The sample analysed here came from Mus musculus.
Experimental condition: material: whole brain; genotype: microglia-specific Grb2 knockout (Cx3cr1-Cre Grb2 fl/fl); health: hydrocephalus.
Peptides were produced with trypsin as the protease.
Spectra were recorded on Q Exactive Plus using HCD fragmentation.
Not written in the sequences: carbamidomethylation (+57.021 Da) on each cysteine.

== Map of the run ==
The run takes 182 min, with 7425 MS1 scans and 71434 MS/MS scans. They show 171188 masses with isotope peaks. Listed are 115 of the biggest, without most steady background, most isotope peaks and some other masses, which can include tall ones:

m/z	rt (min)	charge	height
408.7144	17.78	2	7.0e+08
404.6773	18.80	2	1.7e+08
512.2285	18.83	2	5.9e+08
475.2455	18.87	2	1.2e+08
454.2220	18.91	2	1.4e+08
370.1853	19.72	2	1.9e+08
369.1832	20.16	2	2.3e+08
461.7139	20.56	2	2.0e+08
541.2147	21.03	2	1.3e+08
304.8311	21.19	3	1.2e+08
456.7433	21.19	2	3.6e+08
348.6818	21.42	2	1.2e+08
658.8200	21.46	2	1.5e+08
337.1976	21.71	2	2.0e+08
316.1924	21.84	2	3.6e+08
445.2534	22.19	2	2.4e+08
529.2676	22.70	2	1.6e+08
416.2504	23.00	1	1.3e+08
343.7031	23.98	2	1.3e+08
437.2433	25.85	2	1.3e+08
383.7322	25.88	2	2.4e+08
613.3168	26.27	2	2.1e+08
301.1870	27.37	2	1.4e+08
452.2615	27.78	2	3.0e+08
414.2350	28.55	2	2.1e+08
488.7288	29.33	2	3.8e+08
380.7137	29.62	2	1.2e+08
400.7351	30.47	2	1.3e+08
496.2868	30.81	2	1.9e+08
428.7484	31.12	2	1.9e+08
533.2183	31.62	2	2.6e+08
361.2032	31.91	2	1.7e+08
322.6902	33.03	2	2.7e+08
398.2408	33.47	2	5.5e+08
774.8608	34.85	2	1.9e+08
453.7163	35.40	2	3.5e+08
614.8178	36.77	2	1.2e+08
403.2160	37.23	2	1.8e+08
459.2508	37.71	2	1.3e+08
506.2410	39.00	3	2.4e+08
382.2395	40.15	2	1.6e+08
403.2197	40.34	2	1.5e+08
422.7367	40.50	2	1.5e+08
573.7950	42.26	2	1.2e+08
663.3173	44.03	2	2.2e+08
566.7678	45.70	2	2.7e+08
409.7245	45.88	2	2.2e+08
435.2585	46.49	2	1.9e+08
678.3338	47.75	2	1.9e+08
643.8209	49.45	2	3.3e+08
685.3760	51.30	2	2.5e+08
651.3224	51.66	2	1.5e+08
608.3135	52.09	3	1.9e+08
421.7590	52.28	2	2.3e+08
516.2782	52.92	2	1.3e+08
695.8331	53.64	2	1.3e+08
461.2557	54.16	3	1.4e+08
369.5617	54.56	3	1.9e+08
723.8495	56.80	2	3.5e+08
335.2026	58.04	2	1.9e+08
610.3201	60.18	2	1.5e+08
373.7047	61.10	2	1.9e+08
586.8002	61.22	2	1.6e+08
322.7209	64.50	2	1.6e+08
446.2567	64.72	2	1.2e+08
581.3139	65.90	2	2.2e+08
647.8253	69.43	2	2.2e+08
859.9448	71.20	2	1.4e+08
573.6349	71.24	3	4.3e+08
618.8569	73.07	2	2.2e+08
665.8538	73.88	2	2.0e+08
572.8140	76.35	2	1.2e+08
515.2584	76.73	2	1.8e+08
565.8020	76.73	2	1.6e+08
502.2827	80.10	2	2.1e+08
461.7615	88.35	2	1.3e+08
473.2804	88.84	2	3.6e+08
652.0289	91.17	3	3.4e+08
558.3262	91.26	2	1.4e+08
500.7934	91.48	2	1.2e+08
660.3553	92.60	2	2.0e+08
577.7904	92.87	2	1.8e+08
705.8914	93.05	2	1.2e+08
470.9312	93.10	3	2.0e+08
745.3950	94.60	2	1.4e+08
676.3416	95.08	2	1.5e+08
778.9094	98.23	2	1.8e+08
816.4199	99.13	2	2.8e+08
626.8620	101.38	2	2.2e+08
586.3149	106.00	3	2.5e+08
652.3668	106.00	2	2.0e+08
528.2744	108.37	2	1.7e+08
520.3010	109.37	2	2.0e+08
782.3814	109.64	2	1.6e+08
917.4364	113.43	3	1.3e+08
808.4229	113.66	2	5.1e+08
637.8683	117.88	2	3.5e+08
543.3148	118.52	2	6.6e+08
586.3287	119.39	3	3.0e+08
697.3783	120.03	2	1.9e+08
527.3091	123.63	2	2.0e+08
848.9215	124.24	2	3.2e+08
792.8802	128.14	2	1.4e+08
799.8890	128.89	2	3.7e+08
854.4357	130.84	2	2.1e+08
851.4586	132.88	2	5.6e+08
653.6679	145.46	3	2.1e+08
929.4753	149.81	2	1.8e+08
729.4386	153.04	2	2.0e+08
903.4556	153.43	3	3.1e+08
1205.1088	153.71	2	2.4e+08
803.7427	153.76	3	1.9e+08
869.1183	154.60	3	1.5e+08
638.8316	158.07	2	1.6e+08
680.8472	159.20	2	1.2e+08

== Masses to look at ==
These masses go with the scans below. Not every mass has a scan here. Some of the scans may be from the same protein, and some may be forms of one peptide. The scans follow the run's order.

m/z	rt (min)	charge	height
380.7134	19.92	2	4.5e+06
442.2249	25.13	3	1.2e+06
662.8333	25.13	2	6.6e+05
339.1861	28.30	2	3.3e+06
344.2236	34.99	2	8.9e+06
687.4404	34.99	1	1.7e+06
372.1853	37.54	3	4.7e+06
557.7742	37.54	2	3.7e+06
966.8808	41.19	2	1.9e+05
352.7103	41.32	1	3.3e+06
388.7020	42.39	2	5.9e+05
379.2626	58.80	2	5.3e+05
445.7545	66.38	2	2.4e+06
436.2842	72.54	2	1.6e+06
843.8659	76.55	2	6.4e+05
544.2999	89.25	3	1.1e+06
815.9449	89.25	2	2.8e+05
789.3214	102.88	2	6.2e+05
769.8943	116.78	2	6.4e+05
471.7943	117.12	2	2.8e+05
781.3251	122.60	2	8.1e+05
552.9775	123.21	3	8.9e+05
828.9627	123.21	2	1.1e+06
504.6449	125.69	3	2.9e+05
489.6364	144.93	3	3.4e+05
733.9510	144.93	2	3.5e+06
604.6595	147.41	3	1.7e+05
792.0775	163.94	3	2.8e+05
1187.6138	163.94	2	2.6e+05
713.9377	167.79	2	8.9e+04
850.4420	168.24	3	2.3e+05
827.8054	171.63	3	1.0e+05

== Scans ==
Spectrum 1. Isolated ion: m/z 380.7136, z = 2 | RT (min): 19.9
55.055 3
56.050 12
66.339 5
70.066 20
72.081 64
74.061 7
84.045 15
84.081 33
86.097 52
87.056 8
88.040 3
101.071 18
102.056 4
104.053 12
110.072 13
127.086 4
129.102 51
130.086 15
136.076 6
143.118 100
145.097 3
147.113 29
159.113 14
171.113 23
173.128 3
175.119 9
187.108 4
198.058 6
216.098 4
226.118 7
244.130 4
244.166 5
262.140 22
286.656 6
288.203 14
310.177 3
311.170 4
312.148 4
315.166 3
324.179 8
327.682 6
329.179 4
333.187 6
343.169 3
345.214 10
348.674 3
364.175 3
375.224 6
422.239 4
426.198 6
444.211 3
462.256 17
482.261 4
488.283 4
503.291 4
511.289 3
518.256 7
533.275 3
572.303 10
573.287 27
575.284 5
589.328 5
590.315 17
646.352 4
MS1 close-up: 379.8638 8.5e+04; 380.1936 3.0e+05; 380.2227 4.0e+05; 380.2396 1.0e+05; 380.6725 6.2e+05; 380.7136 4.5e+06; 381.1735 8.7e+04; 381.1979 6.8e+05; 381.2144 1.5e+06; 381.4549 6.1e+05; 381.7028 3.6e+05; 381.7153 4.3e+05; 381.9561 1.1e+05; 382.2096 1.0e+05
Peptide: AVQSLDK
Confidence: 0.99
Peak labels: 72.081 immonium V; 84.045 immonium Q-NH3; 84.081 immonium K-NH3; 86.097 immonium L/I; 88.040 immonium D; 101.071 immonium Q; 129.102 y1-H2O; 130.086 y1-NH3; 143.118 a2; 147.113 y1; 171.113 b2; 216.098 int(QS); 244.130 y2-H2O; 262.140 y2; 286.656 y5-H2O^2+; 311.170 int(QSL-H2O); 315.166 int(VQS); 329.179 int(QSL); 375.224 y3; 444.211 int(QSLD); 462.256 y4; 482.261 b5-NH3; 572.303 y5-H2O; 573.287 y5-NH3; 590.315 y5

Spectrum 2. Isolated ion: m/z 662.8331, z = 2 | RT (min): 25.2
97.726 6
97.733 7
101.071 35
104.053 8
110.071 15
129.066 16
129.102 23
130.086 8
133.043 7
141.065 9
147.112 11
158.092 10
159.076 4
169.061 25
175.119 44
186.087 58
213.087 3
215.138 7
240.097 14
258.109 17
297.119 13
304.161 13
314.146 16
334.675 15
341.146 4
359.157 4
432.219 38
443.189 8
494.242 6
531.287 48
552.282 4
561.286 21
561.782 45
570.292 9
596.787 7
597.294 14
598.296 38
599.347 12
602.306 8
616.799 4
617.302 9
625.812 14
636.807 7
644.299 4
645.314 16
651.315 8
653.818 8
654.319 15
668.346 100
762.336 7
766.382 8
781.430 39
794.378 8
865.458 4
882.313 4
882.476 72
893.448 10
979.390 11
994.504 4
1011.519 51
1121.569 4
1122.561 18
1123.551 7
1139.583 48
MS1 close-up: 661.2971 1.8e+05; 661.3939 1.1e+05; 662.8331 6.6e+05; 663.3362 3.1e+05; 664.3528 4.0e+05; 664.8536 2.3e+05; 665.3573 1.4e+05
Peptide: GQQETLHVQER
Confidence: 0.99
Peak labels: 101.071 immonium Q; 110.071 immonium H; 158.092 a2; 169.061 b2-NH3; 175.119 y1; 186.087 b2; 215.138 int(TL); 240.097 int(QE-H2O); 258.109 int(QE); 297.119 b3-NH3; 304.161 y2; 314.146 b3; 334.675 y5^2+; 341.146 int(QET-H2O); 359.157 int(QET); 432.219 y3; 443.189 b4; 531.287 y4; 561.286 y9-H2O^2+; 561.782 y9-NH3^2+; 570.292 y9^2+; 625.812 y10-NH3^2+; 651.315 y5-NH3; 654.319 precursor-NH3^2+; 668.346 y5; 766.382 a7; 781.430 y6; 794.378 b7; 865.458 y7-NH3; 882.476 y7; 893.448 b8; 1011.519 y8; 1121.569 y9-H2O; 1122.561 y9-NH3; 1139.583 y9

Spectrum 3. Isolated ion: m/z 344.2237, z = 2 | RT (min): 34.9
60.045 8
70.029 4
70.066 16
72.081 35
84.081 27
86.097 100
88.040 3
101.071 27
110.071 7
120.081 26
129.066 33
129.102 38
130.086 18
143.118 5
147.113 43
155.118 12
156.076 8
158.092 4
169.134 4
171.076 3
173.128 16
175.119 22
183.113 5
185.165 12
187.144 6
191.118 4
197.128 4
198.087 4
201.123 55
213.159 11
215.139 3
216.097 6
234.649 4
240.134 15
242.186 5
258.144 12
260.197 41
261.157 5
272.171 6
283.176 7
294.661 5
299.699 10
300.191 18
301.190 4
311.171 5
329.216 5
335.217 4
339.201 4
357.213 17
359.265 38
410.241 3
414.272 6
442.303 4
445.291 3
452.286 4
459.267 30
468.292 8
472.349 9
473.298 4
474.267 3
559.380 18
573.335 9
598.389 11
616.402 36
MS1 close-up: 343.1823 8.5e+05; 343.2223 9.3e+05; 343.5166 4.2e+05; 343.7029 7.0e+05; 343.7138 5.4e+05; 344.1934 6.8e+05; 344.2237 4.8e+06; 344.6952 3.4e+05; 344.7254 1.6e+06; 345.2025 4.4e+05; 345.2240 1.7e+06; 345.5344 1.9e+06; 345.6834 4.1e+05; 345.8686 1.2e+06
Peptide: AGSIVLK
Confidence: 0.99
Peak labels: 60.045 immonium S; 72.081 immonium V; 84.081 immonium K-NH3; 86.097 immonium L/I; 101.071 a2; 129.066 b2; 129.102 y1-H2O; 130.086 y1-NH3; 147.113 y1; 173.128 int(SI-CO); 183.113 int(SI-H2O); 185.165 int(IV-CO); 198.087 b3-H2O; 201.123 int(SI); 213.159 int(IV); 216.097 b3; 240.134 int(GSI-H2O); 242.186 y2-H2O; 258.144 int(GSI); 260.197 y2; 299.699 y6-H2O^2+; 300.191 y6-NH3^2+; 311.171 b4-H2O; 335.217 precursor-H2O^2+; 357.213 int(GSIV); 359.265 y3; 410.241 b5-H2O; 472.349 y4; 559.380 y5; 598.389 y6-H2O; 616.402 y6

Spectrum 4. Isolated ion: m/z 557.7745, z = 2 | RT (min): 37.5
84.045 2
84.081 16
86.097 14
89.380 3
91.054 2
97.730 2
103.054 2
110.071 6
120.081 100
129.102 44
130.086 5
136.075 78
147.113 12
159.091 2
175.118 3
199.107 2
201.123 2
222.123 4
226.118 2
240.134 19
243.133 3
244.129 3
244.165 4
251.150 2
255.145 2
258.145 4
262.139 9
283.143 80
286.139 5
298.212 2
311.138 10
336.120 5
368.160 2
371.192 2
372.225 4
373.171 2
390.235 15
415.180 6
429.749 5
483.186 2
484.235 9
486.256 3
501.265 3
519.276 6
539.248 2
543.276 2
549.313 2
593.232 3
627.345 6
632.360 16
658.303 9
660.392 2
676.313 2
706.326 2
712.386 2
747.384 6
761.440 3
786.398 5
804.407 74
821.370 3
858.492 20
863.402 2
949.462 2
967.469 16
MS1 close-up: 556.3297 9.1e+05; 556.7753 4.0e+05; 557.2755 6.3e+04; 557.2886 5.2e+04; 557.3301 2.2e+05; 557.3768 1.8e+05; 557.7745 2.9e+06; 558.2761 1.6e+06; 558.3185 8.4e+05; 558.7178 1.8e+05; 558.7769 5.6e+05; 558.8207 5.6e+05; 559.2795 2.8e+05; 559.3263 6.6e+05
Peptide: FYGDLEKDK
Confidence: 0.99
Peak labels: 84.045 immonium E-H2O; 84.081 immonium K-NH3; 86.097 immonium L/I; 120.081 immonium F; 129.102 y1-H2O; 130.086 y1-NH3; 136.075 immonium Y; 147.113 y1; 240.134 int(EK-H2O); 243.133 int(LE); 244.129 y2-H2O; 258.145 int(EK); 262.139 y2; 283.143 a2; 286.139 int(GDL); 311.138 b2; 336.120 int(YGD); 368.160 b3; 372.225 y3-H2O; 373.171 int(EKD); 390.235 y3; 415.180 int(GDLE); 483.186 b4; 484.235 y8^2+; 486.256 int(DLEK); 501.265 y4-H2O; 519.276 y4; 632.360 y5; 747.384 y6; 786.398 y7-H2O; 804.407 y7; 949.462 y8-H2O; 967.469 y8

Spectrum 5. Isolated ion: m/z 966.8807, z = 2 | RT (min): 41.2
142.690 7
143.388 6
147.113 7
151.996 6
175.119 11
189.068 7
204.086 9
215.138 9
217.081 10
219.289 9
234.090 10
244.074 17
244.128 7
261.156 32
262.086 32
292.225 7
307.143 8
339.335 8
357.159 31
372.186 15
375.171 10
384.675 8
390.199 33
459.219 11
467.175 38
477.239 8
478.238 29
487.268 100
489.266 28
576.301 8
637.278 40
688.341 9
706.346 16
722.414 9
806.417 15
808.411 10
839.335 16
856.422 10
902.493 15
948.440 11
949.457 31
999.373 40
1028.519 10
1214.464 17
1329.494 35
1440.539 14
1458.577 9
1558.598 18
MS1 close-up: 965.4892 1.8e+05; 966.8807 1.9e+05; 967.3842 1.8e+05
Peptide: CTLTQDSQCSDGLCCK
Confidence: 0.99
Peak labels: 147.113 y1; 234.090 a2; 244.074 b2-H2O; 262.086 b2; 307.143 y2; 357.159 b3-H2O; 375.171 b3; 467.175 y3; 637.278 y5; 839.335 y7; 999.373 y8; 1214.464 y10; 1329.494 y11; 1440.539 y12-NH3; 1558.598 y13

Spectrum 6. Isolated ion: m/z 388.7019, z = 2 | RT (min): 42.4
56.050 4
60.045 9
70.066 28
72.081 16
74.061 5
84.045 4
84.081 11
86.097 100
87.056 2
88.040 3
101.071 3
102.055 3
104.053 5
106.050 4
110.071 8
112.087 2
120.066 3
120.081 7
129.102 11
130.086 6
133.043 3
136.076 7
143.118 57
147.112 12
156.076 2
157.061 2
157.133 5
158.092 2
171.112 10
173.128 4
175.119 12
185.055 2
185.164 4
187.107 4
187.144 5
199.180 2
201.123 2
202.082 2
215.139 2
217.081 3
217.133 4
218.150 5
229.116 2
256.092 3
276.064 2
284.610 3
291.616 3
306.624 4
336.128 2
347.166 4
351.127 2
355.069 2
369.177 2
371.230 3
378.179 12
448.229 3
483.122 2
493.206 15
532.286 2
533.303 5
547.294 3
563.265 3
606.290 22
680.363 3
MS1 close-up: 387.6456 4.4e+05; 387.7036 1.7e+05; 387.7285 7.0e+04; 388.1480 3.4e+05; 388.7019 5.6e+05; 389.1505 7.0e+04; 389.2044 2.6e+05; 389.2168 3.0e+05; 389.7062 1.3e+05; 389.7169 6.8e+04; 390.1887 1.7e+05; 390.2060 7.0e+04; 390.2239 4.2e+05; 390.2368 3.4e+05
Peptide: GLLDCAK
Confidence: 0.99
Peak labels: 84.081 immonium K-NH3; 86.097 immonium L/I; 88.040 immonium D; 129.102 y1-H2O; 130.086 y1-NH3; 133.043 immonium C(cam); 143.118 a2; 147.112 y1; 171.112 b2; 201.123 y2-NH3; 218.150 y2; 229.116 int(LD); 276.064 int(DC); 378.179 y3; 493.206 y4; 606.290 y5

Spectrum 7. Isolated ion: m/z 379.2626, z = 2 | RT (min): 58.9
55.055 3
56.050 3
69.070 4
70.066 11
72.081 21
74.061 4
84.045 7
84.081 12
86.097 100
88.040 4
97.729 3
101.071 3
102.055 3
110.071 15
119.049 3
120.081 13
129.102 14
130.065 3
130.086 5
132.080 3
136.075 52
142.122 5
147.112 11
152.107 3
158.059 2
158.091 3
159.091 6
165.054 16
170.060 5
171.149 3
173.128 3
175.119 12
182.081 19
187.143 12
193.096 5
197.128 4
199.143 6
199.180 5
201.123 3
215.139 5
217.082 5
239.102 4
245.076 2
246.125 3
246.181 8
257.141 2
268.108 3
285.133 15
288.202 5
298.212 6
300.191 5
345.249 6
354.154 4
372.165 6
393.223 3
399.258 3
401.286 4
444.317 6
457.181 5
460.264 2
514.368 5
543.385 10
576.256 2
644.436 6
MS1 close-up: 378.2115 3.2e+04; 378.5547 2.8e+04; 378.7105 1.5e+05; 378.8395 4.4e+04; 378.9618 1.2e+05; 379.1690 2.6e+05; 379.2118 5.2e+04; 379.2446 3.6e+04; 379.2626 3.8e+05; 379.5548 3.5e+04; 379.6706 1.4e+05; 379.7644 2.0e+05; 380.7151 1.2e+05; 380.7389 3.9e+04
Peptide: LTVVVVK
Confidence: 0.99
Peak labels: 72.081 immonium V; 74.061 immonium T; 84.081 immonium K-NH3; 86.097 immonium L/I; 129.102 y1-H2O; 130.086 y1-NH3; 147.112 y1; 187.143 a2; 197.128 b2-H2O; 215.139 b2; 246.181 y2; 298.212 int(VVV); 300.191 int(TVV); 345.249 y3; 399.258 int(TVVV); 444.317 y4; 543.385 y5; 644.436 y6

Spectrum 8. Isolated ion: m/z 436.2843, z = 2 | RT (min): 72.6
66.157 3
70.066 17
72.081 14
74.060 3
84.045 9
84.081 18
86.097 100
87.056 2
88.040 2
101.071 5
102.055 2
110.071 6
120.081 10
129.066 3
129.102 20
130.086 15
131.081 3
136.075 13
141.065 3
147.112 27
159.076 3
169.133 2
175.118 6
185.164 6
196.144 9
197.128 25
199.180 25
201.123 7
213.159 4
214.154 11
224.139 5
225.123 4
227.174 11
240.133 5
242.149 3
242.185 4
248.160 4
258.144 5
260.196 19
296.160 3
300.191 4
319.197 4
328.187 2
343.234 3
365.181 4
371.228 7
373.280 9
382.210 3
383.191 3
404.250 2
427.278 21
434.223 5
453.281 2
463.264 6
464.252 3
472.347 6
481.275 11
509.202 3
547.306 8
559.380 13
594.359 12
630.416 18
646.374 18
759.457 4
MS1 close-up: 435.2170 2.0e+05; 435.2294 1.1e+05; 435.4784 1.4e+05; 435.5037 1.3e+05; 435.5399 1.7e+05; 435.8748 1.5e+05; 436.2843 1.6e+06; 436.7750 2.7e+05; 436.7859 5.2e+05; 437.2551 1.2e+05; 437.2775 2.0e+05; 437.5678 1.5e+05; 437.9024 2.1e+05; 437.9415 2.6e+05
Peptide: QLASVILK
Confidence: 0.99
Peak labels: 72.081 immonium V; 84.045 immonium Q-NH3; 84.081 immonium K-NH3; 86.097 immonium L/I; 101.071 a1; 129.102 y1-H2O; 130.086 y1-NH3; 131.081 int(AS-CO); 141.065 int(AS-H2O); 147.112 y1; 159.076 int(AS); 185.164 int(VI-CO); 199.180 int(IL-CO); 213.159 int(VI); 214.154 a2; 224.139 b2-H2O; 225.123 b2-NH3; 227.174 int(IL); 240.133 int(ASV-H2O); 242.149 b2; 242.185 y2-H2O; 258.144 int(ASV); 260.196 y2; 296.160 b3-NH3; 300.191 int(SVI); 371.228 int(LASV); 373.280 y3; 382.210 b4-H2O; 383.191 b4-NH3; 427.278 precursor-H2O^2+; 472.347 y4; 481.275 b5-H2O; 559.380 y5; 594.359 b6-H2O; 630.416 y6

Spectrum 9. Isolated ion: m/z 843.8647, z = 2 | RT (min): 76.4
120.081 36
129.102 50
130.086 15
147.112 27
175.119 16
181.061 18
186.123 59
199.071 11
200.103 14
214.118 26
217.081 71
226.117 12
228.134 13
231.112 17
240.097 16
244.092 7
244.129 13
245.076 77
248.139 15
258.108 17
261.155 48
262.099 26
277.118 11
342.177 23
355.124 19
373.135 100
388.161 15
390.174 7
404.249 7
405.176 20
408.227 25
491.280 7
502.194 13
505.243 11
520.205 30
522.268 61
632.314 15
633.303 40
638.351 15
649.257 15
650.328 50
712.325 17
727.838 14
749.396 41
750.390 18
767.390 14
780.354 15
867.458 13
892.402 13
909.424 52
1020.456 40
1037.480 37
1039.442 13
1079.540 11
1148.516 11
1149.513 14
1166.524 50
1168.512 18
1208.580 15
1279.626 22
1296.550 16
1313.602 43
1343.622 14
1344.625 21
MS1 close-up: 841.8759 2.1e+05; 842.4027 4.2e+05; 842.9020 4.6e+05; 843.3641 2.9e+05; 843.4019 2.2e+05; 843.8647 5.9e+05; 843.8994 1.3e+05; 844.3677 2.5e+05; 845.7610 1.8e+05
Peptide: DEQFEQCVQNFNK isolated at M+1
Confidence: 0.90
Peak labels: 120.081 immonium F; 129.102 y1-H2O; 130.086 y1-NH3; 147.112 y1; 217.081 a2; 228.134 int(VQ); 240.097 int(EQ-H2O); 244.129 y2-NH3; 245.076 b2; 258.108 int(EQ); 261.155 y2; 277.118 int(FE); 355.124 b3-H2O; 373.135 b3; 405.176 int(EQF); 408.227 y3; 502.194 b4-H2O; 505.243 y4-NH3; 520.205 b4; 522.268 y4; 633.303 y5-NH3; 649.257 b5; 650.328 y5; 712.325 y11-H2O^2+; 749.396 y6; 892.402 y7-NH3; 909.424 y7; 1020.456 y8-NH3; 1037.480 y8; 1148.516 y9-H2O; 1149.513 y9-NH3; 1166.524 y9; 1296.550 y10-NH3; 1313.602 y10
Likely also present: NVQAEEM[+15.9949]VEFSSGLK/2 at m/z 842.40, with 214.118 b2; 342.177 b3; 404.249 y4; 491.280 y5; 638.351 y6; 767.390 y7

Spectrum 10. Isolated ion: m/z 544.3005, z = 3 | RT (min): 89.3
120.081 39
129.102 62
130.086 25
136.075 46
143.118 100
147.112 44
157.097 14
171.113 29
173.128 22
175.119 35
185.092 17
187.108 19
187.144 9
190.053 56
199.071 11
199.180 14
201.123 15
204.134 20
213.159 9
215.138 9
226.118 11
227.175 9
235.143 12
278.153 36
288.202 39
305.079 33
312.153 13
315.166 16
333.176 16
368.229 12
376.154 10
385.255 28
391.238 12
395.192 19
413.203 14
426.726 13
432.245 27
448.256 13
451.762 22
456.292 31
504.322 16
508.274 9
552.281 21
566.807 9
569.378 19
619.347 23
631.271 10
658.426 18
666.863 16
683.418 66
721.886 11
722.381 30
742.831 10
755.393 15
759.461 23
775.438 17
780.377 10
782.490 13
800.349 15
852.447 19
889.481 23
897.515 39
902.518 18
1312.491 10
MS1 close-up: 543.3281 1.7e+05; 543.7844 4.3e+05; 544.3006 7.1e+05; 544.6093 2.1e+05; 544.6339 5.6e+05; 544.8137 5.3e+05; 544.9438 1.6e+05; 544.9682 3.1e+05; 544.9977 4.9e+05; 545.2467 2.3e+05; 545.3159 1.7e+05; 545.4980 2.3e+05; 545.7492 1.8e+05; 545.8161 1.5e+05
Peptide: AVQSLDKNGVDLLMK
Confidence: 0.99
Peak labels: 129.102 y1-H2O; 130.086 y1-NH3; 143.118 a2; 147.112 y1; 171.113 b2; 278.153 y2; 315.166 int(VQS); 391.238 y3; 504.322 y4; 566.807 y10^2+; 619.347 y5; 666.863 y12^2+; 721.886 y13-H2O^2+; 722.381 y13-NH3^2+; 775.438 y7; 889.481 y8

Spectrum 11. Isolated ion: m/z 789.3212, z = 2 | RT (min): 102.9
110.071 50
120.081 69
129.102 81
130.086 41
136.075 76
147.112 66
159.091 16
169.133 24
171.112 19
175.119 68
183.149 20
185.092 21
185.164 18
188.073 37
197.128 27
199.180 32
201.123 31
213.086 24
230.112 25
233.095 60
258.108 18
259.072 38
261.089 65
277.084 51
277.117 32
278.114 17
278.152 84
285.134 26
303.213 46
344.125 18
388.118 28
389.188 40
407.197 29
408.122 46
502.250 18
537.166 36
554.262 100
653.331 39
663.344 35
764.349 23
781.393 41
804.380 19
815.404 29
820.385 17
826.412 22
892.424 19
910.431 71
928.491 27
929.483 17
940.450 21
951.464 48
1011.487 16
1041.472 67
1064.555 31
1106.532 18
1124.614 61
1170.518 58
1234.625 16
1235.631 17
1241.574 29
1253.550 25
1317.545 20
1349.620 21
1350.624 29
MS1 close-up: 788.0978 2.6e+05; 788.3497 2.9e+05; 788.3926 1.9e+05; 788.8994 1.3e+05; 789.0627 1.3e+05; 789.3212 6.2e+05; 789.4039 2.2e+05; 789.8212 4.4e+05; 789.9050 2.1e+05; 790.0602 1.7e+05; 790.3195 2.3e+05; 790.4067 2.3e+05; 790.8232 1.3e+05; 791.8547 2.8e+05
Peptide: MEM[+15.9949]EMEQVFEMK
Confidence: 0.65
Also possible: M[+15.9949]EMEMEQVFEMK (prob. 0.35)
Peak labels (first sequence): 120.081 immonium F; 129.102 y1-H2O; 130.086 y1-NH3; 147.112 y1; 230.112 int(EQ-CO); 233.095 a2; 258.108 int(EQ); 259.072 int(EM[+15.9949]-H2O); 261.089 b2; 277.084 int(EM[+15.9949]); 277.117 int(FE); 278.152 y2; 344.125 b3-CH4SO; 389.188 y3-H2O; 407.197 y3; 408.122 b3; 537.166 b4; 554.262 y4; 653.331 y5; 781.393 y6; 892.424 y7-H2O; 910.431 y7; 1041.472 y8; 1170.518 y9; 1253.550 y10-CH4SO; 1317.545 y10

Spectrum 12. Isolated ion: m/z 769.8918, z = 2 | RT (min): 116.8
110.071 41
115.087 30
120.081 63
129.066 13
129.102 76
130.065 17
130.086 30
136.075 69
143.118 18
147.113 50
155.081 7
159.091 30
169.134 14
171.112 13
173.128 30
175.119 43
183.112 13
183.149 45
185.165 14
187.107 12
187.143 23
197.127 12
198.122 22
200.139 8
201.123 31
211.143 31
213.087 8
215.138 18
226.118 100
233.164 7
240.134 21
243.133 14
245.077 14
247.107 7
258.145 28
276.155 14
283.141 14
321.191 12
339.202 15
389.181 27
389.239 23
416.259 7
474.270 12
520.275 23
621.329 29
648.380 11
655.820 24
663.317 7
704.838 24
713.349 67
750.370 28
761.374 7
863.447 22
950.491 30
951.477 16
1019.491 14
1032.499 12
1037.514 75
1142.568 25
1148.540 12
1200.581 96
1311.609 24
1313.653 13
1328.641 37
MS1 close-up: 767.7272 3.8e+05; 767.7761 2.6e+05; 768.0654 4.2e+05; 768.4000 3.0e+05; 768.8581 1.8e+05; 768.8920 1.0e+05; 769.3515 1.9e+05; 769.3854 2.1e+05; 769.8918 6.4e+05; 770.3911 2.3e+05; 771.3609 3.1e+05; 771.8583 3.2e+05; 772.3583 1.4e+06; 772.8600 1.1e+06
Peptide: LPQYSSLETMLEK
Confidence: 0.99
Peak labels: 129.102 y1-H2O; 130.086 y1-NH3; 136.075 immonium Y; 147.113 y1; 173.128 int(SL-CO); 183.112 int(SL-H2O); 183.149 a2; 198.122 int(PQ-CO); 201.123 int(SL); 211.143 b2; 215.138 int(LE-CO); 226.118 int(PQ); 243.133 int(LE); 258.145 y2-H2O; 276.155 y2; 321.191 b3-H2O; 339.202 b3; 389.181 int(PQY); 389.239 y3; 520.275 y4; 621.329 y5; 655.820 y11-H2O^2+; 704.838 y12-NH3^2+; 713.349 y12^2+; 750.370 y6; 761.374 precursor-NH3^2+; 863.447 y7; 950.491 y8; 1037.514 y9; 1200.581 y10; 1311.609 y11-NH3; 1328.641 y11

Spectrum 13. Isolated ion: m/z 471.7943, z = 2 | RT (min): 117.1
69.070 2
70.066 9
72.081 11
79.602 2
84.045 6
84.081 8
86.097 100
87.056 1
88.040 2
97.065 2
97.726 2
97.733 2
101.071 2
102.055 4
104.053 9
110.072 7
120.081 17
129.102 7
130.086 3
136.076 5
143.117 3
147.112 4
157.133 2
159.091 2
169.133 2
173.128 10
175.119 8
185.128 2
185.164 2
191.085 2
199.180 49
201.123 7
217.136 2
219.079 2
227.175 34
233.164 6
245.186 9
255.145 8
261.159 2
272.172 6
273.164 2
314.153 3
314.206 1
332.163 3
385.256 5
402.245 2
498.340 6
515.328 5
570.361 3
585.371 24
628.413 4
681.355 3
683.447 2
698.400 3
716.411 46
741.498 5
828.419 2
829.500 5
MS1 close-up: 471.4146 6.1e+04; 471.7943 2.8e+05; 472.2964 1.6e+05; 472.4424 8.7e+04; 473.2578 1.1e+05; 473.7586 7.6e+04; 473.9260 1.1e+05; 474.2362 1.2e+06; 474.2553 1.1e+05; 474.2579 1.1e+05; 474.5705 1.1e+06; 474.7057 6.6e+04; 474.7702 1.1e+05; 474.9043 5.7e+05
Peptide: LLMSLLPR
Confidence: 0.99
Peak labels: 70.066 immonium P; 86.097 immonium L/I; 104.053 immonium M; 173.128 int(SL-CO); 175.119 y1; 191.085 int(MS-CO); 199.180 a2; 201.123 int(SL); 219.079 int(MS); 227.175 b2; 255.145 y2-NH3; 272.172 y2; 314.153 int(LMS-H2O); 314.206 int(SLL); 332.163 int(LMS); 385.256 y3; 498.340 y4; 585.371 y5; 698.400 y6-H2O; 716.411 y6; 829.500 y7

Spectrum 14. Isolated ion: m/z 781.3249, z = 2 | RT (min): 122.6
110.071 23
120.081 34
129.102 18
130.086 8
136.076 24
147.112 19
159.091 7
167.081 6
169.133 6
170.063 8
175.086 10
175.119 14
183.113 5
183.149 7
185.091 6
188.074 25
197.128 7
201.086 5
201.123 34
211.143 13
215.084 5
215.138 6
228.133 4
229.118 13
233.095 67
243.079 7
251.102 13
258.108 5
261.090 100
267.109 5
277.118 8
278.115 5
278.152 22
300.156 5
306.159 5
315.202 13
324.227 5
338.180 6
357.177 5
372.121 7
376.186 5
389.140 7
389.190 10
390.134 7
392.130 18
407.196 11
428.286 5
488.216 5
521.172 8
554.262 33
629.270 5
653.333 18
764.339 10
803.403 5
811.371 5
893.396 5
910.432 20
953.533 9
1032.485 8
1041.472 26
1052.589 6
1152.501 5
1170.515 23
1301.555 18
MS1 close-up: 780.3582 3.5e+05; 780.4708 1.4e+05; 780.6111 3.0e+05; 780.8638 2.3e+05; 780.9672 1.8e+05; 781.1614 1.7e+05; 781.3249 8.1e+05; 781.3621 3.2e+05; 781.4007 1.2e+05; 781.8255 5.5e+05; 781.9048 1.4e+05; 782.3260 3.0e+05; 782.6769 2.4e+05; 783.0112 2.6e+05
Peptide: MEMEMEQVFEMK
Confidence: 0.99
Peak labels: 120.081 immonium F; 129.102 y1-H2O; 130.086 y1-NH3; 147.112 y1; 228.133 int(QV); 233.095 a2; 243.079 b2-H2O; 258.108 int(EQ); 261.090 b2; 277.118 int(FE); 278.152 y2; 357.177 int(EQV); 372.121 int(EME-H2O); 376.186 int(VFE); 390.134 int(EME); 392.130 b3; 407.196 y3; 488.216 int(MEQV); 521.172 b4; 554.262 y4; 653.333 y5; 910.432 y7; 1041.472 y8; 1152.501 y9-H2O; 1170.515 y9; 1301.555 y10

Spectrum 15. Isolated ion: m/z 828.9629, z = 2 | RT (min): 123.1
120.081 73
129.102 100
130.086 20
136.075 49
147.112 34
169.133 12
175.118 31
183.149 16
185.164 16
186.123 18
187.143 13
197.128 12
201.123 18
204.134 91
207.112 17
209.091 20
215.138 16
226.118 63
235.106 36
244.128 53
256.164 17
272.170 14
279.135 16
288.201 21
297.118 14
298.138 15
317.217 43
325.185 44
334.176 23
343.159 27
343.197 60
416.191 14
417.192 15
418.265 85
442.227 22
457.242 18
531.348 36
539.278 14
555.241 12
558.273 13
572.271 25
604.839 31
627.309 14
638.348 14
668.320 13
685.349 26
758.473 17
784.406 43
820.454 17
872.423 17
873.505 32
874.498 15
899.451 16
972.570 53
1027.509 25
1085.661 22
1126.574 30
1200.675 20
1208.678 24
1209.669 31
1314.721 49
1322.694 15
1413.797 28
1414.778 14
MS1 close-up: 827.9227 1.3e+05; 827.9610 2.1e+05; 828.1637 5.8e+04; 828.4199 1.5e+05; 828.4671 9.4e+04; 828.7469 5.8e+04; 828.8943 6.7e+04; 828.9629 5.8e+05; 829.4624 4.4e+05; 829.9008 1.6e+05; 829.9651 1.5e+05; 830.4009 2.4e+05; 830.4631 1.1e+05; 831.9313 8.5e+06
Peptide: DKVNDIVDQVITIGK
Confidence: 0.99
Peak labels: 129.102 y1-H2O; 130.086 y1-NH3; 147.112 y1; 186.123 y2-H2O; 187.143 int(IT-CO); 197.128 int(IT-H2O); 204.134 y2; 215.138 int(IT); 226.118 b2-H2O; 244.128 b2; 317.217 y3; 325.185 b3-H2O; 343.159 int(NDI); 343.197 b3; 418.265 y4; 442.227 int(VNDI); 457.242 b4; 531.348 y5; 555.241 b5-NH3; 572.271 b5; 668.320 b6-NH3; 685.349 b6; 758.473 y7; 820.454 precursor-NH3^2+; 873.505 y8; 899.451 b8; 972.570 y9; 1027.509 b9; 1085.661 y10; 1126.574 b10; 1200.675 y11; 1314.721 y12; 1322.694 b12-H2O; 1413.797 y13

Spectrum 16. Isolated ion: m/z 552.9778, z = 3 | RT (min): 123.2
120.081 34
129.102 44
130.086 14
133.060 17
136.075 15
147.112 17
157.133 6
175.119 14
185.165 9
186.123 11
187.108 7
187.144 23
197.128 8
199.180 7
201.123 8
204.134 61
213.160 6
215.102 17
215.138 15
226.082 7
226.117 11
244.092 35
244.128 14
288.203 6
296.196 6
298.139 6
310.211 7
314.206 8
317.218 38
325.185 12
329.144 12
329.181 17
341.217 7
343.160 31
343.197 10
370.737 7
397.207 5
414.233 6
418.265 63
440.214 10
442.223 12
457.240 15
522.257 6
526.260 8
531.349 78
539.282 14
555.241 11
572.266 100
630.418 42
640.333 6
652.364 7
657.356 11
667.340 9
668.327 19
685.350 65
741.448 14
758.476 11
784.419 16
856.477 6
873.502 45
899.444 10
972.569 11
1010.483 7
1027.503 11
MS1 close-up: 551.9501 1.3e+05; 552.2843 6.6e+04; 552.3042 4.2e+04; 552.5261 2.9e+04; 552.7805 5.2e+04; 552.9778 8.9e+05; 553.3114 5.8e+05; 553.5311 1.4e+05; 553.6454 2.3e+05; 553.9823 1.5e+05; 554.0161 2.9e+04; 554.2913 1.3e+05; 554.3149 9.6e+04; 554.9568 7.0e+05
Same neutral mass as scan 15, at another charge and at about the same time. The peaks in common include scan 15's y1, y2, y3, y4, y5, y7, y8 and y9.
Peptide: DKVNDIVDQVITIGK
Confidence: 0.99
Peak labels: 129.102 y1-H2O; 130.086 y1-NH3; 147.112 y1; 185.165 int(IV-CO); 186.123 y2-H2O; 187.108 y2-NH3; 187.144 int(IT-CO); 197.128 int(IT-H2O); 201.123 y4-NH3^2+; 204.134 y2; 213.160 int(IV); 215.102 int(VD); 215.138 int(IT); 226.117 b2-H2O; 244.092 int(DQ); 244.128 b2; 296.196 int(VIT-H2O); 314.206 int(VIT); 317.218 y3; 325.185 b3-H2O; 329.144 int(VND); 341.217 int(QVI); 343.160 int(NDI); 343.197 b3; 370.737 y7-H2O^2+; 418.265 y4; 440.214 b4-NH3; 457.240 b4; 531.349 y5; 555.241 b5-NH3; 572.266 b5; 630.418 y6; 657.356 a6; 667.340 b6-H2O; 668.327 b6-NH3; 685.350 b6; 741.448 y7-NH3; 758.476 y7; 784.419 b7; 856.477 y8-NH3; 873.502 y8; 899.444 b8; 972.569 y9; 1010.483 b9-NH3; 1027.503 b9

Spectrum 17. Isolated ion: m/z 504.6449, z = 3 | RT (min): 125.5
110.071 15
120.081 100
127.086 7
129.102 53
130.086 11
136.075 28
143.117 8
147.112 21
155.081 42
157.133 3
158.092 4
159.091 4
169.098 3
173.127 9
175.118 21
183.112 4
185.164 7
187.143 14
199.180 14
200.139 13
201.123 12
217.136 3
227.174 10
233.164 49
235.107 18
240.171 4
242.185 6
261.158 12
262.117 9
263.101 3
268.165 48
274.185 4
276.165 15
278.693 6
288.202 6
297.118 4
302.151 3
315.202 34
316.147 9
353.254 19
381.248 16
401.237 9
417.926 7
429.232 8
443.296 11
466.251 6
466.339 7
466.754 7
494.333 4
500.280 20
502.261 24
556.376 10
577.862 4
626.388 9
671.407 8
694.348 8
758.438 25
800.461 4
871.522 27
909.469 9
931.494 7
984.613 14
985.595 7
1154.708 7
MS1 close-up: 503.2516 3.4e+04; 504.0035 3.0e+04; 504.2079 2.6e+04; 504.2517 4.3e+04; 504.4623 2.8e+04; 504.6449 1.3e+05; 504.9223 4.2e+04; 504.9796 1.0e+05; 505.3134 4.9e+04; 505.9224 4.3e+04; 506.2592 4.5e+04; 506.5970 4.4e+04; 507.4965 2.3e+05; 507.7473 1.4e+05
Peptide: IFPGLILSDIKPAK
Confidence: 0.99
Peak labels: 120.081 immonium F; 129.102 y1-H2O; 130.086 y1-NH3; 147.112 y1; 200.139 y2-H2O; 201.123 y2-NH3; 233.164 a2; 261.158 b2; 268.165 int(PGL); 278.693 y5^2+; 302.151 int(FPG); 315.202 y3; 316.147 int(LSD); 381.248 int(PGLI); 417.926 y12^3+; 429.232 int(ILSD); 443.296 y4; 494.333 int(PGLIL); 556.376 y5; 577.862 y11^2+; 626.388 y12^2+; 671.407 y6; 758.438 y7; 871.522 y8; 984.613 y9; 1154.708 y11

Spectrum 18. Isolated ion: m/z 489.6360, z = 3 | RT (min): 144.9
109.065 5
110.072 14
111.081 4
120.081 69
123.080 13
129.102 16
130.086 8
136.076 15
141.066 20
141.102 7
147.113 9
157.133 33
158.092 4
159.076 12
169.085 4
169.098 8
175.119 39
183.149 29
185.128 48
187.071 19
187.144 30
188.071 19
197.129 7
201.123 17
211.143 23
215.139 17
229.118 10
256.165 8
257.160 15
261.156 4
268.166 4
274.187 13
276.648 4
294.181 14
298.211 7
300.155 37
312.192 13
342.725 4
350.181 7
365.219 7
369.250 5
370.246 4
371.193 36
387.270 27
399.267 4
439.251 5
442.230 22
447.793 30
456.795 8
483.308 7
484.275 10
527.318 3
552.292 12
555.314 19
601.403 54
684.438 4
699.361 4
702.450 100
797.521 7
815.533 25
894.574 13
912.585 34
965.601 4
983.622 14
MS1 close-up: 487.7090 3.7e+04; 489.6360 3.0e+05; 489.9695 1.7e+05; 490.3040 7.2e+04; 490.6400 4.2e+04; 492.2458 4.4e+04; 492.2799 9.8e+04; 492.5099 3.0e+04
Peptide: ADIAIAPLTITLVR
Confidence: 0.99
Peak labels: 141.102 int(AP-CO); 157.133 int(IA-CO); 158.092 y1-NH3; 159.076 a2; 169.098 int(AP); 175.119 y1; 183.149 int(PL-CO); 185.128 int(IA); 187.071 b2; 187.144 int(LT-CO); 197.129 int(LT-H2O); 201.123 int(DI-CO); 211.143 int(PL); 215.139 int(LT); 229.118 int(DI); 256.165 int(AIA); 257.160 y2-NH3; 274.187 y2; 294.181 int(PLT-H2O); 298.211 int(IAI); 300.155 b3; 312.192 int(PLT); 342.725 y6-H2O^2+; 369.250 int(IAIA); 370.246 y3-NH3; 371.193 b4; 387.270 y3; 399.267 y7-H2O^2+; 447.793 y8-H2O^2+; 456.795 y8^2+; 483.308 y9-H2O^2+; 484.275 b5; 527.318 a6; 555.314 b6; 601.403 y5; 684.438 y6-H2O; 702.450 y6; 797.521 y7-H2O; 815.533 y7; 894.574 y8-H2O; 912.585 y8; 983.622 y9

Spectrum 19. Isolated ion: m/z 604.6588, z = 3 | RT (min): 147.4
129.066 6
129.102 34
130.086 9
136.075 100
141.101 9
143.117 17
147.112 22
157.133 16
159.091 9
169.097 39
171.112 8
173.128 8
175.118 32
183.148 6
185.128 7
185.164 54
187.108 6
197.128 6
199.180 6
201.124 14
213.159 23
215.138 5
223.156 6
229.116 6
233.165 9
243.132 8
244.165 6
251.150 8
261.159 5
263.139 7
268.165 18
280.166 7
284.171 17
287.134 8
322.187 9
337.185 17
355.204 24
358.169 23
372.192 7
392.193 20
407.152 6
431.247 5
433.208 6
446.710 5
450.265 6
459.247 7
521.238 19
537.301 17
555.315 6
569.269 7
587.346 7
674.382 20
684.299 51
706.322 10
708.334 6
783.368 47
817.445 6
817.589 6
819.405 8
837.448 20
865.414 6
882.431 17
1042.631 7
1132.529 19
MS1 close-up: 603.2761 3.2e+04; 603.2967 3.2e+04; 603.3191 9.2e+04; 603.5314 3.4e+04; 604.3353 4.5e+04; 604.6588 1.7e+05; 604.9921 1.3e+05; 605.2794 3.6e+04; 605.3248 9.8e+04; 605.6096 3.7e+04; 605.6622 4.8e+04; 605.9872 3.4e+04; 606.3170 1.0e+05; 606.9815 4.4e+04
Peptide: VIPAVSISYVVYENMK
Confidence: 0.99
Peak labels: 129.102 y1-H2O; 130.086 y1-NH3; 136.075 immonium Y; 141.101 int(PA-CO); 143.117 int(AV-CO); 147.112 y1; 169.097 int(PA); 171.112 int(AV); 173.128 int(SI-CO); 185.164 a2; 187.108 int(VS); 201.124 int(SI); 213.159 b2; 263.139 int(YV); 268.165 int(PAV); 392.193 y3; 407.152 int(YEN); 433.208 y7-NH3^2+; 521.238 y4; 555.315 int(PAVSIS); 684.299 y5; 783.368 y6; 865.414 y7-NH3; 882.431 y7; 1132.529 y9

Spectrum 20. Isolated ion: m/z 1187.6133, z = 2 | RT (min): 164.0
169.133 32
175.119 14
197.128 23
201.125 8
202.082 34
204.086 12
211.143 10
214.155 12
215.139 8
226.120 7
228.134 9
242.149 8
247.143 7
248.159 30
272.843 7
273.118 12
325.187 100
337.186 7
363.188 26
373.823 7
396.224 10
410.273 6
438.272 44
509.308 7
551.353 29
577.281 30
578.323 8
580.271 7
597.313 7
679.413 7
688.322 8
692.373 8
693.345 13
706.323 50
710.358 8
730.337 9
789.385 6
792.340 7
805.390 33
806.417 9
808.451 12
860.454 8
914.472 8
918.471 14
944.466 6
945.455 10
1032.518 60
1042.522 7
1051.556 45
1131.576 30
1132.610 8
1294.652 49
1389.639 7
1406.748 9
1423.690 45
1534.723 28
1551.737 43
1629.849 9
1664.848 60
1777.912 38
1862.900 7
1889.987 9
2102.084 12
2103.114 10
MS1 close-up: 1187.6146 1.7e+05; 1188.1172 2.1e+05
Peptide: NSAPVQILQEYVNLVEDVDTK
Confidence: 0.99
Peak labels: 169.133 int(PV-CO); 197.128 int(PV); 202.082 b2; 214.155 int(QI-CO); 228.134 int(VQ); 242.149 int(QI); 248.159 y2; 273.118 b3; 325.187 int(PVQ); 363.188 y3; 396.224 int(APVQ); 438.272 int(PVQI); 551.353 int(PVQIL); 577.281 y5; 580.271 b6-NH3; 679.413 int(PVQILQ); 688.322 y6-H2O; 692.373 b7-H2O; 693.345 b7-NH3; 706.323 y6; 805.390 y7; 918.471 y8; 1032.518 y9; 1051.556 y18^2+; 1131.576 y10; 1294.652 y11; 1423.690 y12; 1534.723 y13-NH3; 1551.737 y13; 1664.848 y14; 1777.912 y15; 2102.084 y18

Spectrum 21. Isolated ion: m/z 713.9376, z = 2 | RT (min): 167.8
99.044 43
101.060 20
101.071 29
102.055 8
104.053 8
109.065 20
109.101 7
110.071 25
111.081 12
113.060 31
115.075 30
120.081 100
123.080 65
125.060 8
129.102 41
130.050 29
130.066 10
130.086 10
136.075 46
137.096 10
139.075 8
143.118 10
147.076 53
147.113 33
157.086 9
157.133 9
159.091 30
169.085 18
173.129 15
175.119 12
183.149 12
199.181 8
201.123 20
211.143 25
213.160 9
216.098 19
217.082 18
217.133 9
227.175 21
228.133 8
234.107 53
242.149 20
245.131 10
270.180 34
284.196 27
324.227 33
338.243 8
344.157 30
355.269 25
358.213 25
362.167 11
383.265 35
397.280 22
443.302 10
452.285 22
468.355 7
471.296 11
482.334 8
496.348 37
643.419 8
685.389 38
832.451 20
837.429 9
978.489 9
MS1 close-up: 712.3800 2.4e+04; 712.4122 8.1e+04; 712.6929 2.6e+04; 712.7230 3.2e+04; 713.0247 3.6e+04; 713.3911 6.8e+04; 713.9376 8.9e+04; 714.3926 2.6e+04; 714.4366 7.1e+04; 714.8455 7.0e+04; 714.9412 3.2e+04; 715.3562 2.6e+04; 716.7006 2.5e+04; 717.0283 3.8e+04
Peptide: VGLLLVFPLIQSQ
Confidence: 0.99
Peak labels: 101.071 immonium Q; 120.081 immonium F; 129.102 a2; 130.050 y1-NH3; 147.076 y1; 216.098 y2-H2O; 217.082 y2-NH3; 234.107 y2; 270.180 b3; 284.196 int(GLL); 324.227 int(PLI); 344.157 y3-H2O; 355.269 a4; 358.213 int(FPL); 362.167 y3; 383.265 b4; 397.280 int(GLLL); 452.285 int(PLIQ); 468.355 a5; 471.296 int(FPLI); 496.348 b5; 685.389 y6; 832.451 y7

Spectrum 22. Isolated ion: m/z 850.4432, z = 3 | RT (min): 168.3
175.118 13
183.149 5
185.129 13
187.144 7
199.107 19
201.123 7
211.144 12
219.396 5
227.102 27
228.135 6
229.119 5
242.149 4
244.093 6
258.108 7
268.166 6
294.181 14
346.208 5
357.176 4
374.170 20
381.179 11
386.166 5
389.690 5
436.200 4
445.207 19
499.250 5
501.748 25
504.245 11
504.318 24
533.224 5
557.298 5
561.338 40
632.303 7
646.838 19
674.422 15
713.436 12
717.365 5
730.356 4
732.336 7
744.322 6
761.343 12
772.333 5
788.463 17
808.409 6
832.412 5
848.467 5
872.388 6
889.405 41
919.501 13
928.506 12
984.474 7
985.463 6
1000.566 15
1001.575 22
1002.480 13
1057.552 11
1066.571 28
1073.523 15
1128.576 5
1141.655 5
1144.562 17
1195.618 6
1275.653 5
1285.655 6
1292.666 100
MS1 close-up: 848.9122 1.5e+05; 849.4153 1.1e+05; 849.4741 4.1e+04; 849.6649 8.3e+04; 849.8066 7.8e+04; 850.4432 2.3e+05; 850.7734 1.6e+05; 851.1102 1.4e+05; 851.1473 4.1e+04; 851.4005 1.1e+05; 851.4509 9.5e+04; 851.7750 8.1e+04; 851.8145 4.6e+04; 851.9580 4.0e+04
Peptide: QDIFQEQLAAIPEFMNLGPLFK
Confidence: 0.99
Peak labels: 183.149 int(IP-CO); 185.129 int(LA); 199.107 int(PE-CO); 201.123 int(DI-CO); 211.144 int(IP); 227.102 int(PE); 228.135 int(NL); 229.119 int(DI); 242.149 int(QL); 244.093 b2; 258.108 int(QE); 268.166 int(LGP); 294.181 y2; 357.176 b3; 374.170 int(PEF); 386.166 int(QEQ); 499.250 int(QEQL); 504.245 b4; 504.318 y4; 561.338 y5; 632.303 b5; 646.838 y11^2+; 674.422 y6; 732.336 int(PEFMNL); 744.322 b6-NH3; 761.343 b6; 788.463 y7; 889.405 b7; 919.501 y8; 984.474 b8-H2O; 985.463 b8-NH3; 1002.480 b8; 1066.571 y9; 1073.523 b9; 1144.562 b10; 1195.618 y10; 1275.653 y11-NH3; 1292.666 y11

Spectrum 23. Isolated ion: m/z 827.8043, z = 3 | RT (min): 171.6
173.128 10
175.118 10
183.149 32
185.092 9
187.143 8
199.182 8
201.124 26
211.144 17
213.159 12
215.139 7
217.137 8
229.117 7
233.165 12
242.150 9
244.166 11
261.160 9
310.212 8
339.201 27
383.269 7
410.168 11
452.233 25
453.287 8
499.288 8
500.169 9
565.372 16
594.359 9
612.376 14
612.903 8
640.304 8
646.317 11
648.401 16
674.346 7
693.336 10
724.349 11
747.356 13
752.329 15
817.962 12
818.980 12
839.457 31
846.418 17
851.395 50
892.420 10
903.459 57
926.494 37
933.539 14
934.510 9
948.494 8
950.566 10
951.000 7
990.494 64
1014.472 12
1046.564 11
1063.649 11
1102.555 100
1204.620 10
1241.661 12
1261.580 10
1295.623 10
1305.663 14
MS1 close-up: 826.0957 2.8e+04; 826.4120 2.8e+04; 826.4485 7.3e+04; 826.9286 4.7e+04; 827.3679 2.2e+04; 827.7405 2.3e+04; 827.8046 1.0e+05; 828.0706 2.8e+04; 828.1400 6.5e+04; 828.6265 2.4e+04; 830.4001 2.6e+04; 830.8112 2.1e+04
Peptide: AGLGSIIPLQLLTTLSPLEM[+15.9949]ELR
Confidence: 0.99
Peak labels: 175.118 y1; 242.150 b3; 339.201 int(PLQ); 452.233 y7^2+; 499.288 b6; 565.372 int(PLQLL); 594.359 b7-H2O; 612.376 b7; 839.457 y7-CH4SO; 903.459 y7; 926.494 y8-CH4SO; 933.539 b10-NH3; 950.566 b10; 990.494 y8; 1063.649 b11; 1204.620 y10; 1305.663 y11

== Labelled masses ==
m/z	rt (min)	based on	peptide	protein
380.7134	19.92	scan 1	AVQSLDK	Arpc5
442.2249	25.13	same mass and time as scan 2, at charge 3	GQQETLHVQER	Slc25a23
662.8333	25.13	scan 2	GQQETLHVQER	Slc25a23
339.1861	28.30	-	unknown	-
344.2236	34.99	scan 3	AGSIVLK	Arpc5
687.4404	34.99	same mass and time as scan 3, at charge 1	AGSIVLK	Arpc5
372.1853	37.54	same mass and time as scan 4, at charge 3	FYGDLEKDK	Calr
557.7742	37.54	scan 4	FYGDLEKDK	Calr
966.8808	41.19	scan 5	CTLTQDSQCSDGLCCK	Adam22
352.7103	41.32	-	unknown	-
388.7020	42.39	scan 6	GLLDCAK	Slc25a23
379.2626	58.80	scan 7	LTVVVVK	Syt12
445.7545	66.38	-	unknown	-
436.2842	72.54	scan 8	QLASVILK	Ipo9
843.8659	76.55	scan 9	DEQFEQCVQNFNK isolated at M+1	-
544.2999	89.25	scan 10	AVQSLDKNGVDLLMK	Arpc5
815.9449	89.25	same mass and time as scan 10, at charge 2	AVQSLDKNGVDLLMK	Arpc5
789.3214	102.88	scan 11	MEM[+15.9949]EMEQVFEMK (site uncertain)	Septin7
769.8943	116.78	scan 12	LPQYSSLETMLEK	Hectd4
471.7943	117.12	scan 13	LLMSLLPR	Adcy1
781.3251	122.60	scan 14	MEMEMEQVFEMK	Septin7
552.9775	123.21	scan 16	DKVNDIVDQVITIGK	Gria2
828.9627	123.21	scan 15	DKVNDIVDQVITIGK	Gria2
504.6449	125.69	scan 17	IFPGLILSDIKPAK	Adcy1
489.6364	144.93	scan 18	ADIAIAPLTITLVR	Gria2
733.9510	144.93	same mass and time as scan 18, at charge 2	ADIAIAPLTITLVR	Gria2
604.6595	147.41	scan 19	VIPAVSISYVVYENMK	Slc25a23
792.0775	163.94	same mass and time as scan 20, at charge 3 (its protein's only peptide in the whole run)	NSAPVQILQEYVNLVEDVDTK	Vipas39 (rests on one peptide)
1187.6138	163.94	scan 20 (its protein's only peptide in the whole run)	NSAPVQILQEYVNLVEDVDTK	Vipas39 (rests on one peptide)
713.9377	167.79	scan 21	VGLLLVFPLIQSQ	Hectd4
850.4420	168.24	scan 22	QDIFQEQLAAIPEFMNLGPLFK	Copg2
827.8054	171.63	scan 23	AGLGSIIPLQLLTTLSPLEM[+15.9949]ELR	Hectd4

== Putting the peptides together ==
- Scans 1, 3 and 10: 3 peptides of Actin-related protein 2/3 complex subunit 5 (Arpc5, Q9CPW4). These scans cover residues 75-81 and 94-108 of its 151 residues.
- Scans 2, 6 and 19: 3 peptides of Mitochondrial adenyl nucleotide antiporter SLC25A23 (Slc25a23, Q6GQS1). These scans cover residues 271-281, 316-322 and 444-459 of its 467 residues.
- Scans 12, 21 and 23: 3 peptides of HECT domain E3 ubiquitin protein ligase 4 (Hectd4, E9Q2E4). These scans cover residues 148-160, 4264-4286 and 4392-4404 of its 4418 residues.
- Scans 13 and 17: 2 peptides of Adenylate cyclase type 1 (Adcy1, O88444). These scans cover residues 265-272 and 483-496 of its 1118 residues.
- Scans 15, 16 and 18: 2 peptides of Glutamate receptor 2 (Gria2, P23819). These scans cover residues 214-228 and 493-506 of its 883 residues.